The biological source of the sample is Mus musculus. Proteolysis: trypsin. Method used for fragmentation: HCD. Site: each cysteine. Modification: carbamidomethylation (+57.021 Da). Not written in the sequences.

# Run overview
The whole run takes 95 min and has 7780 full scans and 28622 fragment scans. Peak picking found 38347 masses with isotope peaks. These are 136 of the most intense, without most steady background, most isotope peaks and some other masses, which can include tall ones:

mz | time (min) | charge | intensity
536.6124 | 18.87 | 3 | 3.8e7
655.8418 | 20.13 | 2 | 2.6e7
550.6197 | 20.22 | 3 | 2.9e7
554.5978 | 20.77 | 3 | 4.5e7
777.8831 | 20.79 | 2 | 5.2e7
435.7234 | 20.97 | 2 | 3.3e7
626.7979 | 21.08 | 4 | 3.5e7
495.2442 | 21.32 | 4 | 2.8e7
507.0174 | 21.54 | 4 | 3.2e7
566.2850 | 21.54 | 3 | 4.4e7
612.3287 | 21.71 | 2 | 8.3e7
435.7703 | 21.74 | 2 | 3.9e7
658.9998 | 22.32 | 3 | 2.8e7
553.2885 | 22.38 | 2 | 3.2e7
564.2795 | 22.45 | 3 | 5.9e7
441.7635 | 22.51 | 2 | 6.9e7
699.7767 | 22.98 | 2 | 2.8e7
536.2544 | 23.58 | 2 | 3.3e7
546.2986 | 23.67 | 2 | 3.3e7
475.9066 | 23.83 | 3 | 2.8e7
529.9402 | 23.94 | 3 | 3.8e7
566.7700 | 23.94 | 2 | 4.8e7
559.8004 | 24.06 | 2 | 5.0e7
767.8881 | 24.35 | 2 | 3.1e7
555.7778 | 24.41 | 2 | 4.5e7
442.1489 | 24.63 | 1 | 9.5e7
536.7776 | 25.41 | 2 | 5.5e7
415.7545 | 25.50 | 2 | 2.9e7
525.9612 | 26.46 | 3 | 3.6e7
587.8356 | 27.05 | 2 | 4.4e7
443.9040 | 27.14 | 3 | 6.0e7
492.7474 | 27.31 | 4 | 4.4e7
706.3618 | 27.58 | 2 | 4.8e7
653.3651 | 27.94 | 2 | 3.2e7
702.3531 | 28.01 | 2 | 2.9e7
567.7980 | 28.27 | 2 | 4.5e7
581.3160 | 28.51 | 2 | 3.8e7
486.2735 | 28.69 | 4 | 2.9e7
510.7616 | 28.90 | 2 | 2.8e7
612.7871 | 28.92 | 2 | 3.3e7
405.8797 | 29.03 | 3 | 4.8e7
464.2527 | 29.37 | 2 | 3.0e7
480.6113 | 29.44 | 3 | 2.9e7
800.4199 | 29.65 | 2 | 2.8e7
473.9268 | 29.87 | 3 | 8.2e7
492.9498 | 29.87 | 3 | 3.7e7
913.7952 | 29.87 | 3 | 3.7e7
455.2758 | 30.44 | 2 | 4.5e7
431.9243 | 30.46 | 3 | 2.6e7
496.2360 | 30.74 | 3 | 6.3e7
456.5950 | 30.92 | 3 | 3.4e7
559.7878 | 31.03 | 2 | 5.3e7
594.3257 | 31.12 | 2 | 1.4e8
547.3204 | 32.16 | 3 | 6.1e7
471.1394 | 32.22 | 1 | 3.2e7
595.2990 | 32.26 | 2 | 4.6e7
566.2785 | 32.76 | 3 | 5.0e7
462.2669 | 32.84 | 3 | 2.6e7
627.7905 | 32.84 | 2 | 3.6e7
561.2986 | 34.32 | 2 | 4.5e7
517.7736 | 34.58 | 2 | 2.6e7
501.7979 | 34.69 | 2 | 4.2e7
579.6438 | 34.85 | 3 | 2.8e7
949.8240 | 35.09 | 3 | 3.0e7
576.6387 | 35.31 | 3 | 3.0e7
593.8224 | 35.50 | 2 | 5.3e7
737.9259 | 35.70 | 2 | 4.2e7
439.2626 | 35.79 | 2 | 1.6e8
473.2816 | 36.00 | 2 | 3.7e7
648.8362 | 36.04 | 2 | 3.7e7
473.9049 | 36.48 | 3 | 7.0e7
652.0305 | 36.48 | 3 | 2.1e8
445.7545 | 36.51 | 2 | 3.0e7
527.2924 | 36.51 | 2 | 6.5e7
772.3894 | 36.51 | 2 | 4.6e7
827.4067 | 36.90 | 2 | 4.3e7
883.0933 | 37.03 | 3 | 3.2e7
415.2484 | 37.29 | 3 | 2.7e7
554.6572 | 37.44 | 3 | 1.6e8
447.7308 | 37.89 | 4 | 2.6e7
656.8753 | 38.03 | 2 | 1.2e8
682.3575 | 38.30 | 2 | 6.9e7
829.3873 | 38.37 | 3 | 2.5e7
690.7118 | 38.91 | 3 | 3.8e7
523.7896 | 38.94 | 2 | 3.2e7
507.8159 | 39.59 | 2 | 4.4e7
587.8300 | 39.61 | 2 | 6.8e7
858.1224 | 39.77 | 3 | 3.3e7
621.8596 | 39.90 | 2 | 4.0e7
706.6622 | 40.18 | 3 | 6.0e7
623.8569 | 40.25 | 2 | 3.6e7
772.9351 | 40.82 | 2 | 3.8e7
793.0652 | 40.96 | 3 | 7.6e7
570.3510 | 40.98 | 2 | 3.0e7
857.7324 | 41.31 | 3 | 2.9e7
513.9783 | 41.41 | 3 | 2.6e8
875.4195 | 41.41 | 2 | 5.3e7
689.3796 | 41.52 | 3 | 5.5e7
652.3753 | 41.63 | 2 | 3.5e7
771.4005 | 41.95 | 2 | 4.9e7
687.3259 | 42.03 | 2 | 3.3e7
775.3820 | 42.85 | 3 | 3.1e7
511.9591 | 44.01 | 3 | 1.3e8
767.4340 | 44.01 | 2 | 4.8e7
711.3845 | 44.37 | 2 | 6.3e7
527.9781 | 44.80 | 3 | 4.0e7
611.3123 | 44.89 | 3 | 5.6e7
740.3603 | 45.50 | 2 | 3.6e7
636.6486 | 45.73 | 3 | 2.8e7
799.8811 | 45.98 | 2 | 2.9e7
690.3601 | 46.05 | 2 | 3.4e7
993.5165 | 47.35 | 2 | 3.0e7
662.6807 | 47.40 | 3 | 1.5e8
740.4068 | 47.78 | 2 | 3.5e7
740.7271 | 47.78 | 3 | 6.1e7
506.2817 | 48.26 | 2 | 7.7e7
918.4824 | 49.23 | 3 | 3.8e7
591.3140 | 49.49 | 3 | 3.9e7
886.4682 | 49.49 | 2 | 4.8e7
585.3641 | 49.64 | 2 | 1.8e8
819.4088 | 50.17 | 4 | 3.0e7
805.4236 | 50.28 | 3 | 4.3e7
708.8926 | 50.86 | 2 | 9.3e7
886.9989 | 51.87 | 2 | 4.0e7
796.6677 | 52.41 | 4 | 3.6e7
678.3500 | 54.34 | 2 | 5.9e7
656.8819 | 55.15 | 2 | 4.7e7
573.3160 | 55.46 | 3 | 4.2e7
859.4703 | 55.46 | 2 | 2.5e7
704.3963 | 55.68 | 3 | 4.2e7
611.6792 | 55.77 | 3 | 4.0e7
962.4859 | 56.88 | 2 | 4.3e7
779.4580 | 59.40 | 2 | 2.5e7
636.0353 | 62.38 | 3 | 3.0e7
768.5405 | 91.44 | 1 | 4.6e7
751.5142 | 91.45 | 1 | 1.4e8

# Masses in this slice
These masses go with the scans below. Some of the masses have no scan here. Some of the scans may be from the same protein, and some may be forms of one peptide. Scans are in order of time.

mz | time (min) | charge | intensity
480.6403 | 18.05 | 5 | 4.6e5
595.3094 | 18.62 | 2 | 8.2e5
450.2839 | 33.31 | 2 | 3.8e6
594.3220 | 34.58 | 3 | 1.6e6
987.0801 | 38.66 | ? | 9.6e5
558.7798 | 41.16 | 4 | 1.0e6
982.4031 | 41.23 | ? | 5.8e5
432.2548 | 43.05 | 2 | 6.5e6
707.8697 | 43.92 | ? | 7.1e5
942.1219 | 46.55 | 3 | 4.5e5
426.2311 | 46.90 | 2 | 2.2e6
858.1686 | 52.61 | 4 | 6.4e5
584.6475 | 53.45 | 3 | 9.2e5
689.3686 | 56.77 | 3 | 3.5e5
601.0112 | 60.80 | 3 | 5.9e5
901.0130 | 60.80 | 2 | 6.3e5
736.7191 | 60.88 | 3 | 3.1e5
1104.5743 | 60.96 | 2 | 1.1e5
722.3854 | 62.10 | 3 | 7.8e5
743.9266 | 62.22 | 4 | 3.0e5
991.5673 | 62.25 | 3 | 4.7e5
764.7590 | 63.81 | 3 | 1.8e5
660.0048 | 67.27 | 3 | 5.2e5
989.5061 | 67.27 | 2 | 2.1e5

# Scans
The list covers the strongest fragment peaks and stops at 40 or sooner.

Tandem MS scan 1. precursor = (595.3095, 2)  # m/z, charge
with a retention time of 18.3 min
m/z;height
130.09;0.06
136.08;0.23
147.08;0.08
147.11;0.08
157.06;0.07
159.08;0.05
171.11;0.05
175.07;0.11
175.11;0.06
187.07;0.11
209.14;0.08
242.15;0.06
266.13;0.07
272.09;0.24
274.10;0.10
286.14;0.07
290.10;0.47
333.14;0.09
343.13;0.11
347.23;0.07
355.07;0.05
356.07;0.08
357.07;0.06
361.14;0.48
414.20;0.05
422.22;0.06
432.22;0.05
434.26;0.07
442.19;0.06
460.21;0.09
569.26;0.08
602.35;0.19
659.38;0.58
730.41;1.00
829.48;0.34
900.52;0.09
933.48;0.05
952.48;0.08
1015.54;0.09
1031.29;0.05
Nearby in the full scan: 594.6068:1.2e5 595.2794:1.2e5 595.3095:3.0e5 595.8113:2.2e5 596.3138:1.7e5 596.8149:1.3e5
Match: SSDAVAGPASSLK - 99%
From: Collagen alpha-3(VI) chain (Col6a3, E9PWQ3)
Assigned peaks: 130.09: y1-NH3, 147.08: a2, 147.11: y1, 157.06: b2-H2O, 159.08: int AS, 171.11: int AV, 175.07: b2, 187.07: int DA, 242.15: int AVA, 272.09: b3-H2O, 274.10: int SDA, 286.14: int DAV, 290.10: b3, 333.14: a4, 343.13: b4-H2O, 347.23: y3, 361.14: b4, 434.26: y4, 442.19: b5-H2O, 460.21: b5, 602.35: y6, 659.38: y7, 730.41: y8, 829.48: y9, 900.52: y10, 1015.54: y11

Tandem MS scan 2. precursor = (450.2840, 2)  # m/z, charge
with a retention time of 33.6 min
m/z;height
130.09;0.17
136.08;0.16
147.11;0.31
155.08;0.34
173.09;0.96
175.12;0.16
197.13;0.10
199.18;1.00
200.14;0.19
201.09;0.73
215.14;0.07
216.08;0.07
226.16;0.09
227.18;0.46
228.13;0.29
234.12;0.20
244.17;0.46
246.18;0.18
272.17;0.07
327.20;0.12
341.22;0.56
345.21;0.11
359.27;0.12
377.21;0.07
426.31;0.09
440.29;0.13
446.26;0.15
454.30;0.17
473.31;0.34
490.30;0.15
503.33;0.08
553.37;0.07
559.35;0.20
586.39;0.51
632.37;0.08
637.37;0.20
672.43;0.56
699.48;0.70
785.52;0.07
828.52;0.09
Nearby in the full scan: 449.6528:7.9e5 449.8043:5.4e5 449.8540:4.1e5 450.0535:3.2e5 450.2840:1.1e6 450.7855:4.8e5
Match: AEILNLVK - 99%
From: Collagen alpha-3(VI) chain (Col6a3, E9PWQ3)
Assigned peaks: 130.09: y1-NH3, 147.11: y1, 173.09: a2, 200.14: int LN-CO, 201.09: b2, 228.13: int LN, 246.18: y2, 327.20: int NLV, 341.22: int ILN, 359.27: y3, 440.29: int LNLV, 473.31: y4, 586.39: y5, 699.48: y6, 828.52: y7
Probably mixed in: LLLITTPK/2 at m/z 449.80, with 227.18: b2, 244.17: y2, 345.21: y3, 446.26: y4, 559.35: y5, 672.43: y6, 785.52: y7

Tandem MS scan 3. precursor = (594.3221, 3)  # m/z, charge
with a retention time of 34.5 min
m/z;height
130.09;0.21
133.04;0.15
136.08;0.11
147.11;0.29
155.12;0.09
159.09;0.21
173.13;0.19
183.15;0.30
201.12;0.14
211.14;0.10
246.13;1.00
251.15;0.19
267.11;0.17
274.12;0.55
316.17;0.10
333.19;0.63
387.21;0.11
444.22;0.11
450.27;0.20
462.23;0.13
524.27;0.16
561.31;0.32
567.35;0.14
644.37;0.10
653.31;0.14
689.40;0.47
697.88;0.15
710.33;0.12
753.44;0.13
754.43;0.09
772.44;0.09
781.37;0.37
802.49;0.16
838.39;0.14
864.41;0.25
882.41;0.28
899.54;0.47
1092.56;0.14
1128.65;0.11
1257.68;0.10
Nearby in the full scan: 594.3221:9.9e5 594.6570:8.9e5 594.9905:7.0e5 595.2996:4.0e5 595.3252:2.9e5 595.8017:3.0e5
Match: CLIHEGATPIKVEWK - 99%
From: a variant or close relative of Basement membrane-specific heparan sulfate proteoglycan core protein (Hspg2, Q05793)
Assigned peaks: 130.09: y1-NH3, 133.04: a1, 147.11: y1, 159.09: W immonium, 183.15: int PI-CO, 211.14: int PI, 246.13: a2, 251.15: int IH, 267.11: int HE, 274.12: b2, 316.17: y2-NH3, 333.19: y2, 387.21: b3, 444.22: y3-H2O, 450.27: y7(2+), 462.23: y3, 524.27: b4, 561.31: y4, 567.35: int PIKVE, 653.31: b5, 689.40: y5, 697.88: y12(2+), 710.33: b6, 754.43: y13(2+), 781.37: b7, 802.49: y6, 864.41: b8-H2O, 882.41: b8, 899.54: y7, 1092.56: b10, 1128.65: y10, 1257.68: y11

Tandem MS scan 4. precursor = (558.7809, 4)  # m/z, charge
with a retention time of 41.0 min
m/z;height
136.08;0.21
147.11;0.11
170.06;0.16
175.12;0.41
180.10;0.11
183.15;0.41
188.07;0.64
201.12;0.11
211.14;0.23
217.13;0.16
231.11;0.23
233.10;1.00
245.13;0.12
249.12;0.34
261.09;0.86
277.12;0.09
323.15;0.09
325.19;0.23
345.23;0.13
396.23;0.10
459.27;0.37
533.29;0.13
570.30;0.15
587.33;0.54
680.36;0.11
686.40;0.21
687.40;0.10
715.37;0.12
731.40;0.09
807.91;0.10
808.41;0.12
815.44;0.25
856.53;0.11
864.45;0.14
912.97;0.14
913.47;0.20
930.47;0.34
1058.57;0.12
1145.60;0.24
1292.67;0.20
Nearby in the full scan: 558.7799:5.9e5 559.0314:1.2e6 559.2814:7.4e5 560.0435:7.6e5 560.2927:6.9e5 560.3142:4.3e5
Match: MEFPLNAHFSKDEVQNAVR - 99%
From: Collagen alpha-3(VI) chain (Col6a3, E9PWQ3)
Assigned peaks: 175.12: y1, 183.15: int PL-CO, 211.14: int PL, 217.13: int FP-CO, 233.10: a2, 245.13: int FP, 249.12: int EF-CO, 261.09: b2, 277.12: int EF, 323.15: int NAH, 325.19: int PLN, 345.23: y3, 396.23: int PLNA, 459.27: y4, 533.29: int PLNAH, 570.30: y5-NH3, 587.33: y5, 680.36: int PLNAHF, 686.40: y6, 715.37: y12(2+), 807.91: y14(2+), 808.41: y14(2+)+i, 815.44: y7, 864.45: y15(2+), 912.97: y16(2+), 913.47: y16(2+)+i, 930.47: y8, 1058.57: y9, 1145.60: y10, 1292.67: y11

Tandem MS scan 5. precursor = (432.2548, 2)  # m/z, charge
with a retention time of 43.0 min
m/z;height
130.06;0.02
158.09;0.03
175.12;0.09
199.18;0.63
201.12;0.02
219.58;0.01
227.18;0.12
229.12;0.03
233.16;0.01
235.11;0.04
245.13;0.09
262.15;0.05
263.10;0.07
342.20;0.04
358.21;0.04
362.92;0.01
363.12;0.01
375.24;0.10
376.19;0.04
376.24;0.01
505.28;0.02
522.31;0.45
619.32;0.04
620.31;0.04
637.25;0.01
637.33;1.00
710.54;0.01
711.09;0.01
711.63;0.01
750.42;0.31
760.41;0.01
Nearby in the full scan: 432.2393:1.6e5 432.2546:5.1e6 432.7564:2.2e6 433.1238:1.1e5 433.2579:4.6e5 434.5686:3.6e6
Match: LLDFLSR - 99%
From: Collagen alpha-3(VI) chain (Col6a3, E9PWQ3) (or a close relative)
Assigned peaks: 158.09: y1-NH3, 175.12: y1, 199.18: a2, 201.12: int LS, 227.18: b2, 229.12: int LD, 235.11: int DF-CO, 245.13: y2-NH3, 262.15: y2, 263.10: int DF, 342.20: b3, 358.21: y3-NH3, 375.24: y3, 376.19: int LDF, 505.28: y4-NH3, 522.31: y4, 619.32: y5-H2O, 620.31: y5-NH3, 637.33: y5, 750.42: y6

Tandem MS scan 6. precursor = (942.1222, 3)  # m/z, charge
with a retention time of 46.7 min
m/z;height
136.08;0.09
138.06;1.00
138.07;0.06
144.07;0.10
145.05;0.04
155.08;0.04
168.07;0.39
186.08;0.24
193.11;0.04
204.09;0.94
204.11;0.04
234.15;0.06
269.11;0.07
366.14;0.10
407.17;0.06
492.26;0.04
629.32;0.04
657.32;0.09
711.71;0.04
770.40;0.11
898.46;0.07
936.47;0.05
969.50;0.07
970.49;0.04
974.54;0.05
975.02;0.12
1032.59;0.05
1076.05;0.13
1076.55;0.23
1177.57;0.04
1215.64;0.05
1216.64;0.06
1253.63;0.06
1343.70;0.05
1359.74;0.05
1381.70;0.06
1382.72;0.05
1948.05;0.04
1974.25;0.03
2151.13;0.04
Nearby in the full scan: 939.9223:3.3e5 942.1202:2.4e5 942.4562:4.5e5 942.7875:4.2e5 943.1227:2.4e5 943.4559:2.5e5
Match: no confident match

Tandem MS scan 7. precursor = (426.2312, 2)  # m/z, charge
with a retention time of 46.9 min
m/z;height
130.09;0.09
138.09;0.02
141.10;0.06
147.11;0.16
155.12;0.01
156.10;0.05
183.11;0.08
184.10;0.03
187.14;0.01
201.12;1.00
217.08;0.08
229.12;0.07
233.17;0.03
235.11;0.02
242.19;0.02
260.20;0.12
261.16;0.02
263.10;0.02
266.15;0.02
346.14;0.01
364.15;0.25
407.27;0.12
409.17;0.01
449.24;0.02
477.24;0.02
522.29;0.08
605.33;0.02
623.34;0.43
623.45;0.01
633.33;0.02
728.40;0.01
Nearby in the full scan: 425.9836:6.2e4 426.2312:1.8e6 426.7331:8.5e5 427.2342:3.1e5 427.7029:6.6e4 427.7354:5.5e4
Match: DLTDFLK - 99%
From: Collagen alpha-3(VI) chain (Col6a3, E9PWQ3)
Assigned peaks: 130.09: y1-NH3, 147.11: y1, 201.12: a2, 217.08: int TD, 229.12: b2, 233.17: int FL-CO, 235.11: int DF-CO, 242.19: y2-H2O, 260.20: y2, 261.16: int FL, 263.10: int DF, 346.14: int TDF-H2O, 364.15: int TDF, 407.27: y3, 477.24: int LTDF, 522.29: y4, 605.33: y5-H2O, 623.34: y5

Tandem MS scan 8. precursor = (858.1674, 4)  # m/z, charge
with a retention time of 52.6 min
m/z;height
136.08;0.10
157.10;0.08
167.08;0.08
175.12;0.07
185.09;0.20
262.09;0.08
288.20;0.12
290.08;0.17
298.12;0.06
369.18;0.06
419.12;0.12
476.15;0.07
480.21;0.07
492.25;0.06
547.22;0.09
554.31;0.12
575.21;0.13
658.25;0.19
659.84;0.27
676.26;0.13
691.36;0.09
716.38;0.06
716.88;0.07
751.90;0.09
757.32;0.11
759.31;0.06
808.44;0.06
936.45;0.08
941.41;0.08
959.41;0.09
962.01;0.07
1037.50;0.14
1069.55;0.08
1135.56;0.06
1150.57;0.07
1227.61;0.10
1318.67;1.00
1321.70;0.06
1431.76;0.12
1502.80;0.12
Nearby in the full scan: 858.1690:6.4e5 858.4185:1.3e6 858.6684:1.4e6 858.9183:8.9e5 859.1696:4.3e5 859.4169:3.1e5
Match: CEEGVTVTTPSMSGAGSYLALPALTNMHHELR - 99%
From: a variant or close relative of Basement membrane-specific heparan sulfate proteoglycan core protein (Hspg2, Q05793)
Assigned peaks: 136.08: Y immonium, 157.10: int GV, 167.08: int PS-H2O, 175.12: y1, 185.09: int PS, 262.09: a2, 288.20: y2, 290.08: b2, 419.12: b3, 476.15: b4, 547.22: a5, 554.31: y4, 575.21: b5, 658.25: b6-H2O, 659.84: y11(2+), 676.26: b6, 691.36: y5, 716.38: y12(2+), 716.88: y12(2+)+i, 751.90: y13(2+), 757.32: b7-H2O, 808.44: y14(2+), 936.45: y7, 959.41: b9-H2O, 962.01: y17(2+), 1037.50: y8, 1069.55: y20(2+), 1150.57: y9, 1318.67: y11, 1431.76: y12, 1502.80: y13

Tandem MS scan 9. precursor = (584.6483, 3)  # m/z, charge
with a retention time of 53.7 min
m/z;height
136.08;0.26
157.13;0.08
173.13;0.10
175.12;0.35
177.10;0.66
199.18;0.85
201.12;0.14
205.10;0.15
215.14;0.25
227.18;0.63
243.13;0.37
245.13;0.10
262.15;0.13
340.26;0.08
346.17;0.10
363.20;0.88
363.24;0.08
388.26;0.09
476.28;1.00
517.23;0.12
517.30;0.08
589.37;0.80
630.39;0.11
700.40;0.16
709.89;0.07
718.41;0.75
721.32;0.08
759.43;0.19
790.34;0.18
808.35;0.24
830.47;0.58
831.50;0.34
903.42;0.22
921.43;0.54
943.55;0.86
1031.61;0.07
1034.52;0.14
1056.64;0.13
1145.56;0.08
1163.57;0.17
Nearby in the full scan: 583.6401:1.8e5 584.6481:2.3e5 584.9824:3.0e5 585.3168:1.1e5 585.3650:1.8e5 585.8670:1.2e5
Match: GFGSDKESILELITSR - 99%
From: Annexin A6 (Anxa6, P14824)
Assigned peaks: 173.13: int SI-CO, 175.12: y1, 177.10: a2, 199.18: int IL-CO, 201.12: int SI, 205.10: b2, 215.14: int IT, 227.18: int IL, 243.13: int LE, 245.13: y2-NH3, 262.15: y2, 346.17: y3-NH3, 363.20: y3, 476.28: y4, 589.37: y5, 700.40: y6-H2O, 718.41: y6, 721.32: b7, 790.34: b8-H2O, 808.35: b8, 831.50: y7, 903.42: b9-H2O, 921.43: b9, 1031.61: y9, 1034.52: b10, 1145.56: b11-H2O, 1163.57: b11

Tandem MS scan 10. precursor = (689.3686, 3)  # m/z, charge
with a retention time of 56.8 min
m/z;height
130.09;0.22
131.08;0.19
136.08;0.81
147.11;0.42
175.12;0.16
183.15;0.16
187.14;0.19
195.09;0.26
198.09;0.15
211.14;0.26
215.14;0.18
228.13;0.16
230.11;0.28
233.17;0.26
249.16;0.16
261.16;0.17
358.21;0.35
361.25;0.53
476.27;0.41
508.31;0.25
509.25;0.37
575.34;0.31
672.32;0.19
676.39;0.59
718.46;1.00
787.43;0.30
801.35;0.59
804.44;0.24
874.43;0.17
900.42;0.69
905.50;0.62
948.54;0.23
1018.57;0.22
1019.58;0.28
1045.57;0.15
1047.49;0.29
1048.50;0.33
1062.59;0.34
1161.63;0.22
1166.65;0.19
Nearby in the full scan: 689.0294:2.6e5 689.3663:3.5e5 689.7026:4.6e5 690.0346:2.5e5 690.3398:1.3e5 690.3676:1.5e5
Match: ASSSTINLMVNTEPLFLTK - 90%
From: Collagen alpha-3(VI) chain (Col6a3, E9PWQ3)
Assigned peaks: 130.09: y1-NH3, 131.08: a2, 147.11: y1, 358.21: int PLF, 361.25: y3, 508.31: y4, 718.46: y6, 948.54: y8, 1045.57: y9-NH3, 1062.59: y9
Probably mixed in: GHSNIYEVFLTQTVDTLK/3 at m/z 689.03, with 195.09: b2, 476.27: y4, 509.25: b5, 575.34: y5, 676.39: y6, 801.35: b7, 804.44: y7, 900.42: b8, 905.50: y8, 1047.49: b9

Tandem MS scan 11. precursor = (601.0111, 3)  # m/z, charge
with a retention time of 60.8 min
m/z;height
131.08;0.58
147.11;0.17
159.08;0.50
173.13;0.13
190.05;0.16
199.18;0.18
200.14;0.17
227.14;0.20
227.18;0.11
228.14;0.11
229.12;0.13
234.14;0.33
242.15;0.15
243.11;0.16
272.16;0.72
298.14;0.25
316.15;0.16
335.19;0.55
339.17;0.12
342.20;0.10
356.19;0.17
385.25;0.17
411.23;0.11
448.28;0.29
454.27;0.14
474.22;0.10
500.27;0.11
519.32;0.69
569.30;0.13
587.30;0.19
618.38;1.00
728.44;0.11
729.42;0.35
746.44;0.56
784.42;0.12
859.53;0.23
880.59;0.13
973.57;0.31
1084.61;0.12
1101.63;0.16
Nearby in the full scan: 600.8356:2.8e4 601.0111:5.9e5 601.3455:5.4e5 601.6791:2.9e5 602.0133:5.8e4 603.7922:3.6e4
Match: SALLDSIQNLQVALTSK - 99%
From: Collagen alpha-3(VI) chain (Col6a3, E9PWQ3)
Assigned peaks: 131.08: a2, 147.11: y1, 159.08: b2, 199.18: int LL-CO, 200.14: int NL-CO, 227.18: int LL, 228.14: int NL, 229.12: int LD, 234.14: y2, 242.15: int IQ, 243.11: int QN, 272.16: b3, 298.14: int LDS-H2O, 316.15: int LDS, 335.19: y3, 342.20: int LLD, 356.19: int IQN, 385.25: b4, 448.28: y4, 500.27: b5, 519.32: y5, 569.30: b6-H2O, 587.30: b6, 618.38: y6, 729.42: y7-NH3, 746.44: y7, 859.53: y8, 973.57: y9, 1084.61: y10-NH3, 1101.63: y10

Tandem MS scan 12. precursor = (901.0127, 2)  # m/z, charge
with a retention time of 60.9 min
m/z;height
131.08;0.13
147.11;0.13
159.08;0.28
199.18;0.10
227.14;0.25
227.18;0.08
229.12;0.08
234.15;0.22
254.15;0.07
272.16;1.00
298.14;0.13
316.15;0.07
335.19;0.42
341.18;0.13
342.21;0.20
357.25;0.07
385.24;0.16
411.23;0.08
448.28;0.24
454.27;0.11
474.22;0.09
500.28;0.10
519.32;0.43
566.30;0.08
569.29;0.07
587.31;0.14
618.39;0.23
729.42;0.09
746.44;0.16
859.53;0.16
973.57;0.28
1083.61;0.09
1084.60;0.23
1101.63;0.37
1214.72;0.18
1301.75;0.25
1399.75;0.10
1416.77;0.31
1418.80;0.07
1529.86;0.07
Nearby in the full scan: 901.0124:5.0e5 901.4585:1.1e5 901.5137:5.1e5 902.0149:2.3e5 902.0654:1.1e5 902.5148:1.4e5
The same neutral mass as scan 11, at another charge and at about the same time. Recurring here: scan 11's y3, y4, y5, y6, y7, y8, y9 and y10.
Match: SALLDSIQNLQVALTSK - 99%
From: Collagen alpha-3(VI) chain (Col6a3, E9PWQ3)
Assigned peaks: 131.08: a2, 147.11: y1, 159.08: b2, 199.18: int LL-CO, 227.18: int LL, 229.12: int LD, 234.15: y2, 254.15: b3-H2O, 272.16: b3, 298.14: int LDS-H2O, 316.15: int LDS, 335.19: y3, 342.21: int LLD, 357.25: a4, 385.24: b4, 448.28: y4, 500.28: b5, 519.32: y5, 569.29: b6-H2O, 587.31: b6, 618.39: y6, 729.42: y7-NH3, 746.44: y7, 859.53: y8, 973.57: y9, 1083.61: y10-H2O, 1084.60: y10-NH3, 1101.63: y10, 1214.72: y11, 1301.75: y12, 1399.75: y13-NH3, 1416.77: y13, 1529.86: y14

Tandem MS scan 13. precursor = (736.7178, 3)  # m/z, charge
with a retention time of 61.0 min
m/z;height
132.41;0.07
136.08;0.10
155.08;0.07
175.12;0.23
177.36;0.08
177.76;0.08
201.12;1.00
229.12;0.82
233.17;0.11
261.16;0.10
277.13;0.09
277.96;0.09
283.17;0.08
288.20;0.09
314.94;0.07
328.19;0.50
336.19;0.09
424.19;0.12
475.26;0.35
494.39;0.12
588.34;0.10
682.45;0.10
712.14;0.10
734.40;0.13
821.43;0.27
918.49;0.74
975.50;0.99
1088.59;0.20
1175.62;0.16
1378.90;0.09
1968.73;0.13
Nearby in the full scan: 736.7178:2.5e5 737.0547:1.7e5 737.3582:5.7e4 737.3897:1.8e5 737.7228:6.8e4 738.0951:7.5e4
Match: DIVFLVDGSSSLGPSNFNAIR - 99%
From: Collagen alpha-3(VI) chain (Col6a3, E9PWQ3)
Assigned peaks: 155.08: int GP, 175.12: y1, 201.12: a2, 229.12: b2, 233.17: int FL-CO, 261.16: int FL, 288.20: y2, 328.19: b3, 475.26: b4, 588.34: b5, 734.40: y6, 821.43: y7, 918.49: y8, 975.50: y9, 1088.59: y10, 1175.62: y11

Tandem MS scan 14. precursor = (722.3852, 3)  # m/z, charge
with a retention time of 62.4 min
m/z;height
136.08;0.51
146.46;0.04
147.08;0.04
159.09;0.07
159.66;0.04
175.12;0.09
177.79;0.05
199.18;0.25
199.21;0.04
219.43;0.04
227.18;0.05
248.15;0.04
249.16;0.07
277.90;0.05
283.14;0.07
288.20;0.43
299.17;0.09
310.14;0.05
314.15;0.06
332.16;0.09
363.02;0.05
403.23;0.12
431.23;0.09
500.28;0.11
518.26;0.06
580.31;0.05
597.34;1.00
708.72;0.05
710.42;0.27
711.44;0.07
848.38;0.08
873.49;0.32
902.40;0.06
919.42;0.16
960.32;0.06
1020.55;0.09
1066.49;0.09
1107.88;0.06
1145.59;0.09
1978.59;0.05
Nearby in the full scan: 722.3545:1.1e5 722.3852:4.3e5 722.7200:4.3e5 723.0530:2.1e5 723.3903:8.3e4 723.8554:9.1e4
Match: LLPSFVSSENAFYLPPDLR - 99%
From: Collagen alpha-3(VI) chain (Col6a3, E9PWQ3)
Assigned peaks: 136.08: Y immonium, 175.12: y1, 199.18: a2, 227.18: b2, 288.20: y2, 299.17: y5(2+), 310.14: int PPD, 403.23: y3, 431.23: int PSFV, 500.28: y4, 518.26: int PSFVS, 580.31: y5-NH3, 597.34: y5, 710.42: y6, 873.49: y7, 1020.55: y8, 1145.59: b11

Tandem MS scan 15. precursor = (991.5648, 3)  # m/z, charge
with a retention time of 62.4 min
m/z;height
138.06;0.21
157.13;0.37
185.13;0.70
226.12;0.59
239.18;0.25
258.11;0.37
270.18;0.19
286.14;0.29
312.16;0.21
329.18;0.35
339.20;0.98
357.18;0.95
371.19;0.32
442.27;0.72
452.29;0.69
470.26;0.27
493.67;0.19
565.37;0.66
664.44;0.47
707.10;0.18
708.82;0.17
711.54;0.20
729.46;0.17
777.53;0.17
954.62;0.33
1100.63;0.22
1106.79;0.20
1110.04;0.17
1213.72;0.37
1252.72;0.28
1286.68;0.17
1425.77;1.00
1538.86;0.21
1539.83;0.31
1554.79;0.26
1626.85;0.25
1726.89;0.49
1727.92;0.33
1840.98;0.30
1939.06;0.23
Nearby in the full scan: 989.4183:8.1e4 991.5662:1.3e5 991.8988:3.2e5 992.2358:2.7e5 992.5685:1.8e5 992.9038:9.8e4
Match: IAEGVPQLLIVLTAEPSGDDVRGPSVVLK - 90%
From: Collagen alpha-3(VI) chain (Col6a3, E9PWQ3)
Assigned peaks: 157.13: a2, 185.13: b2, 258.11: int AEG, 286.14: int EGV, 339.20: int PQL, 357.18: int AEGV, 371.19: b4, 442.27: a5, 452.29: int PQLL, 470.26: b5, 565.37: int PQLLI, 664.44: int PQLLIV, 954.62: y9, 1425.77: y14, 1554.79: y15, 1726.89: y17, 1939.06: y19

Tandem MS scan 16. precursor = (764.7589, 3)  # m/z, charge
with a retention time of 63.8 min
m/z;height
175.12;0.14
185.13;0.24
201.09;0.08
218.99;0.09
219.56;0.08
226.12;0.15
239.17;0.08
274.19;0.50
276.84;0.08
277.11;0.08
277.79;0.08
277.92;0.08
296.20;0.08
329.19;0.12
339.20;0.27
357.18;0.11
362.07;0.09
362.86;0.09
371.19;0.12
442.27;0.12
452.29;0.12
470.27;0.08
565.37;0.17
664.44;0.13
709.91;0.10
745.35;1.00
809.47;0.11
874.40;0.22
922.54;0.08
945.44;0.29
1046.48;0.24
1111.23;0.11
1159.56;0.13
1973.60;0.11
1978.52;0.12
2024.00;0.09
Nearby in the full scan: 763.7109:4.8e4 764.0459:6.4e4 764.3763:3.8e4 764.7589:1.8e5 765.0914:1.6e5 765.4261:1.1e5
Against scan 15, this peptide measures about 680.42 Da lighter. The peaks in common include scan 15's b2, b4 and b5. Shifted by that mass: that scan's y14 to 745.35 (y7 here), y15 to 874.40 (y8 here), y17 to 1046.48 (y10 here).
Match: IAEGVPQLLIVLTAEPSGDDVR - 90%
From: Collagen alpha-3(VI) chain (Col6a3, E9PWQ3)
Assigned peaks: 175.12: y1, 185.13: b2, 201.09: int AE, 226.12: int PQ, 274.19: y2, 339.20: int PQL, 357.18: int AEGV, 371.19: b4, 442.27: a5, 452.29: int PQLL, 470.27: b5, 565.37: int PQLLI, 664.44: int PQLLIV, 745.35: y7, 874.40: y8, 945.44: y9, 1046.48: y10, 1159.56: y11

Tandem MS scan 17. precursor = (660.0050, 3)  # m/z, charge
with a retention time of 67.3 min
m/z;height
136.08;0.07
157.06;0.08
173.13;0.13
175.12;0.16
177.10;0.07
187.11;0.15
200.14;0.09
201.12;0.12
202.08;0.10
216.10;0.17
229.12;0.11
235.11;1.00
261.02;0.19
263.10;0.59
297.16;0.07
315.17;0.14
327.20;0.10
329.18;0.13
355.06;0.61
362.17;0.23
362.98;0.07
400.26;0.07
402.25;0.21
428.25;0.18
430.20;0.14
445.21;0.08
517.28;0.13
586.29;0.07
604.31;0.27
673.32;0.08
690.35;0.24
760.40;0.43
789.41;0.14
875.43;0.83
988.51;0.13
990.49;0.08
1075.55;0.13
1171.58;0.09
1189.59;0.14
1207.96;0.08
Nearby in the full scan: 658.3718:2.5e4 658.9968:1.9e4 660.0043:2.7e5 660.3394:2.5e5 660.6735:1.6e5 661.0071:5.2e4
Match: DFVTNLVNSLDVGSDNIR - 99%
From: Collagen alpha-3(VI) chain (Col6a3, E9PWQ3)
Assigned peaks: 173.13: int VT-CO, 175.12: y1, 201.12: int VT, 202.08: int NS, 216.10: int TN, 229.12: int LD, 235.11: a2, 263.10: b2, 297.16: int VTN-H2O, 315.17: int VTN, 327.20: int NLV, 329.18: int TNL, 362.17: b3, 402.25: y3, 428.25: int VTNL, 430.20: int NSLD, 445.21: b4-H2O, 517.28: y4, 586.29: y5-H2O, 604.31: y5, 673.32: b6-NH3, 690.35: b6, 760.40: y7, 789.41: b7, 875.43: y8, 988.51: y9, 990.49: b9, 1075.55: y10, 1171.58: y11-H2O, 1189.59: y11

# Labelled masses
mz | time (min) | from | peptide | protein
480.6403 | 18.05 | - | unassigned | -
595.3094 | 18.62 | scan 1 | SSDAVAGPASSLK | Col6a3
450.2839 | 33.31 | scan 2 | AEILNLVK | Col6a3
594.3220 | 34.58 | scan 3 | CLIHEGATPIKVEWK | a variant or close relative of Hspg2
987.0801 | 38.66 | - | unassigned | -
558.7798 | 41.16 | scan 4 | MEFPLNAHFSKDEVQNAVR | Col6a3
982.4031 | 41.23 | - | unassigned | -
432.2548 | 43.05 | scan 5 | LLDFLSR | Col6a3 (or a close relative)
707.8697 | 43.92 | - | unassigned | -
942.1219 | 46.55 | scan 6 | unassigned | -
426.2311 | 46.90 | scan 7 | DLTDFLK | Col6a3
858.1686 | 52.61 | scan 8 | CEEGVTVTTPSMSGAGSYLALPALTNMHHELR | a variant or close relative of Hspg2
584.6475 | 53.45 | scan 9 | GFGSDKESILELITSR | Anxa6
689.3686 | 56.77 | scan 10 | ASSSTINLMVNTEPLFLTK | Col6a3
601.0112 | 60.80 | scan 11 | SALLDSIQNLQVALTSK | Col6a3
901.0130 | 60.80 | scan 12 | SALLDSIQNLQVALTSK | Col6a3
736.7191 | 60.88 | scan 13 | DIVFLVDGSSSLGPSNFNAIR | Col6a3
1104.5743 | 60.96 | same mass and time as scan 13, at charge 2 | DIVFLVDGSSSLGPSNFNAIR | Col6a3
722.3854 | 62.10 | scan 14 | LLPSFVSSENAFYLPPDLR | Col6a3
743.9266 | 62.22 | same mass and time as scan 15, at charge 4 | IAEGVPQLLIVLTAEPSGDDVRGPSVVLK | Col6a3
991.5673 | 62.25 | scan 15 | IAEGVPQLLIVLTAEPSGDDVRGPSVVLK | Col6a3
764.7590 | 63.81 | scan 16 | IAEGVPQLLIVLTAEPSGDDVR | Col6a3
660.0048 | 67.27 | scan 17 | DFVTNLVNSLDVGSDNIR | Col6a3
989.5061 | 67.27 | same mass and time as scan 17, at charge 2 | DFVTNLVNSLDVGSDNIR | Col6a3

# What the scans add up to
- Scans 1, 2, 4, 5, 7, 10, 11, 12, 13, 14, 15, 16 and 17: 12 peptides of Collagen alpha-3(VI) chain (Col6a3, E9PWQ3). These scans cover residues 444-464, 659-676, 896-903, 951-963, 1125-1153, 1279-1297, 2464-2480, 2570-2576, 2695-2701, 2812-2830 and 3206-3224 of its 3284 residues. 1 of the peptides could also come from a close relative.
- Scans 3 and 8: 2 peptides of Basement membrane-specific heparan sulfate proteoglycan core protein (Hspg2, Q05793) or of its close relatives.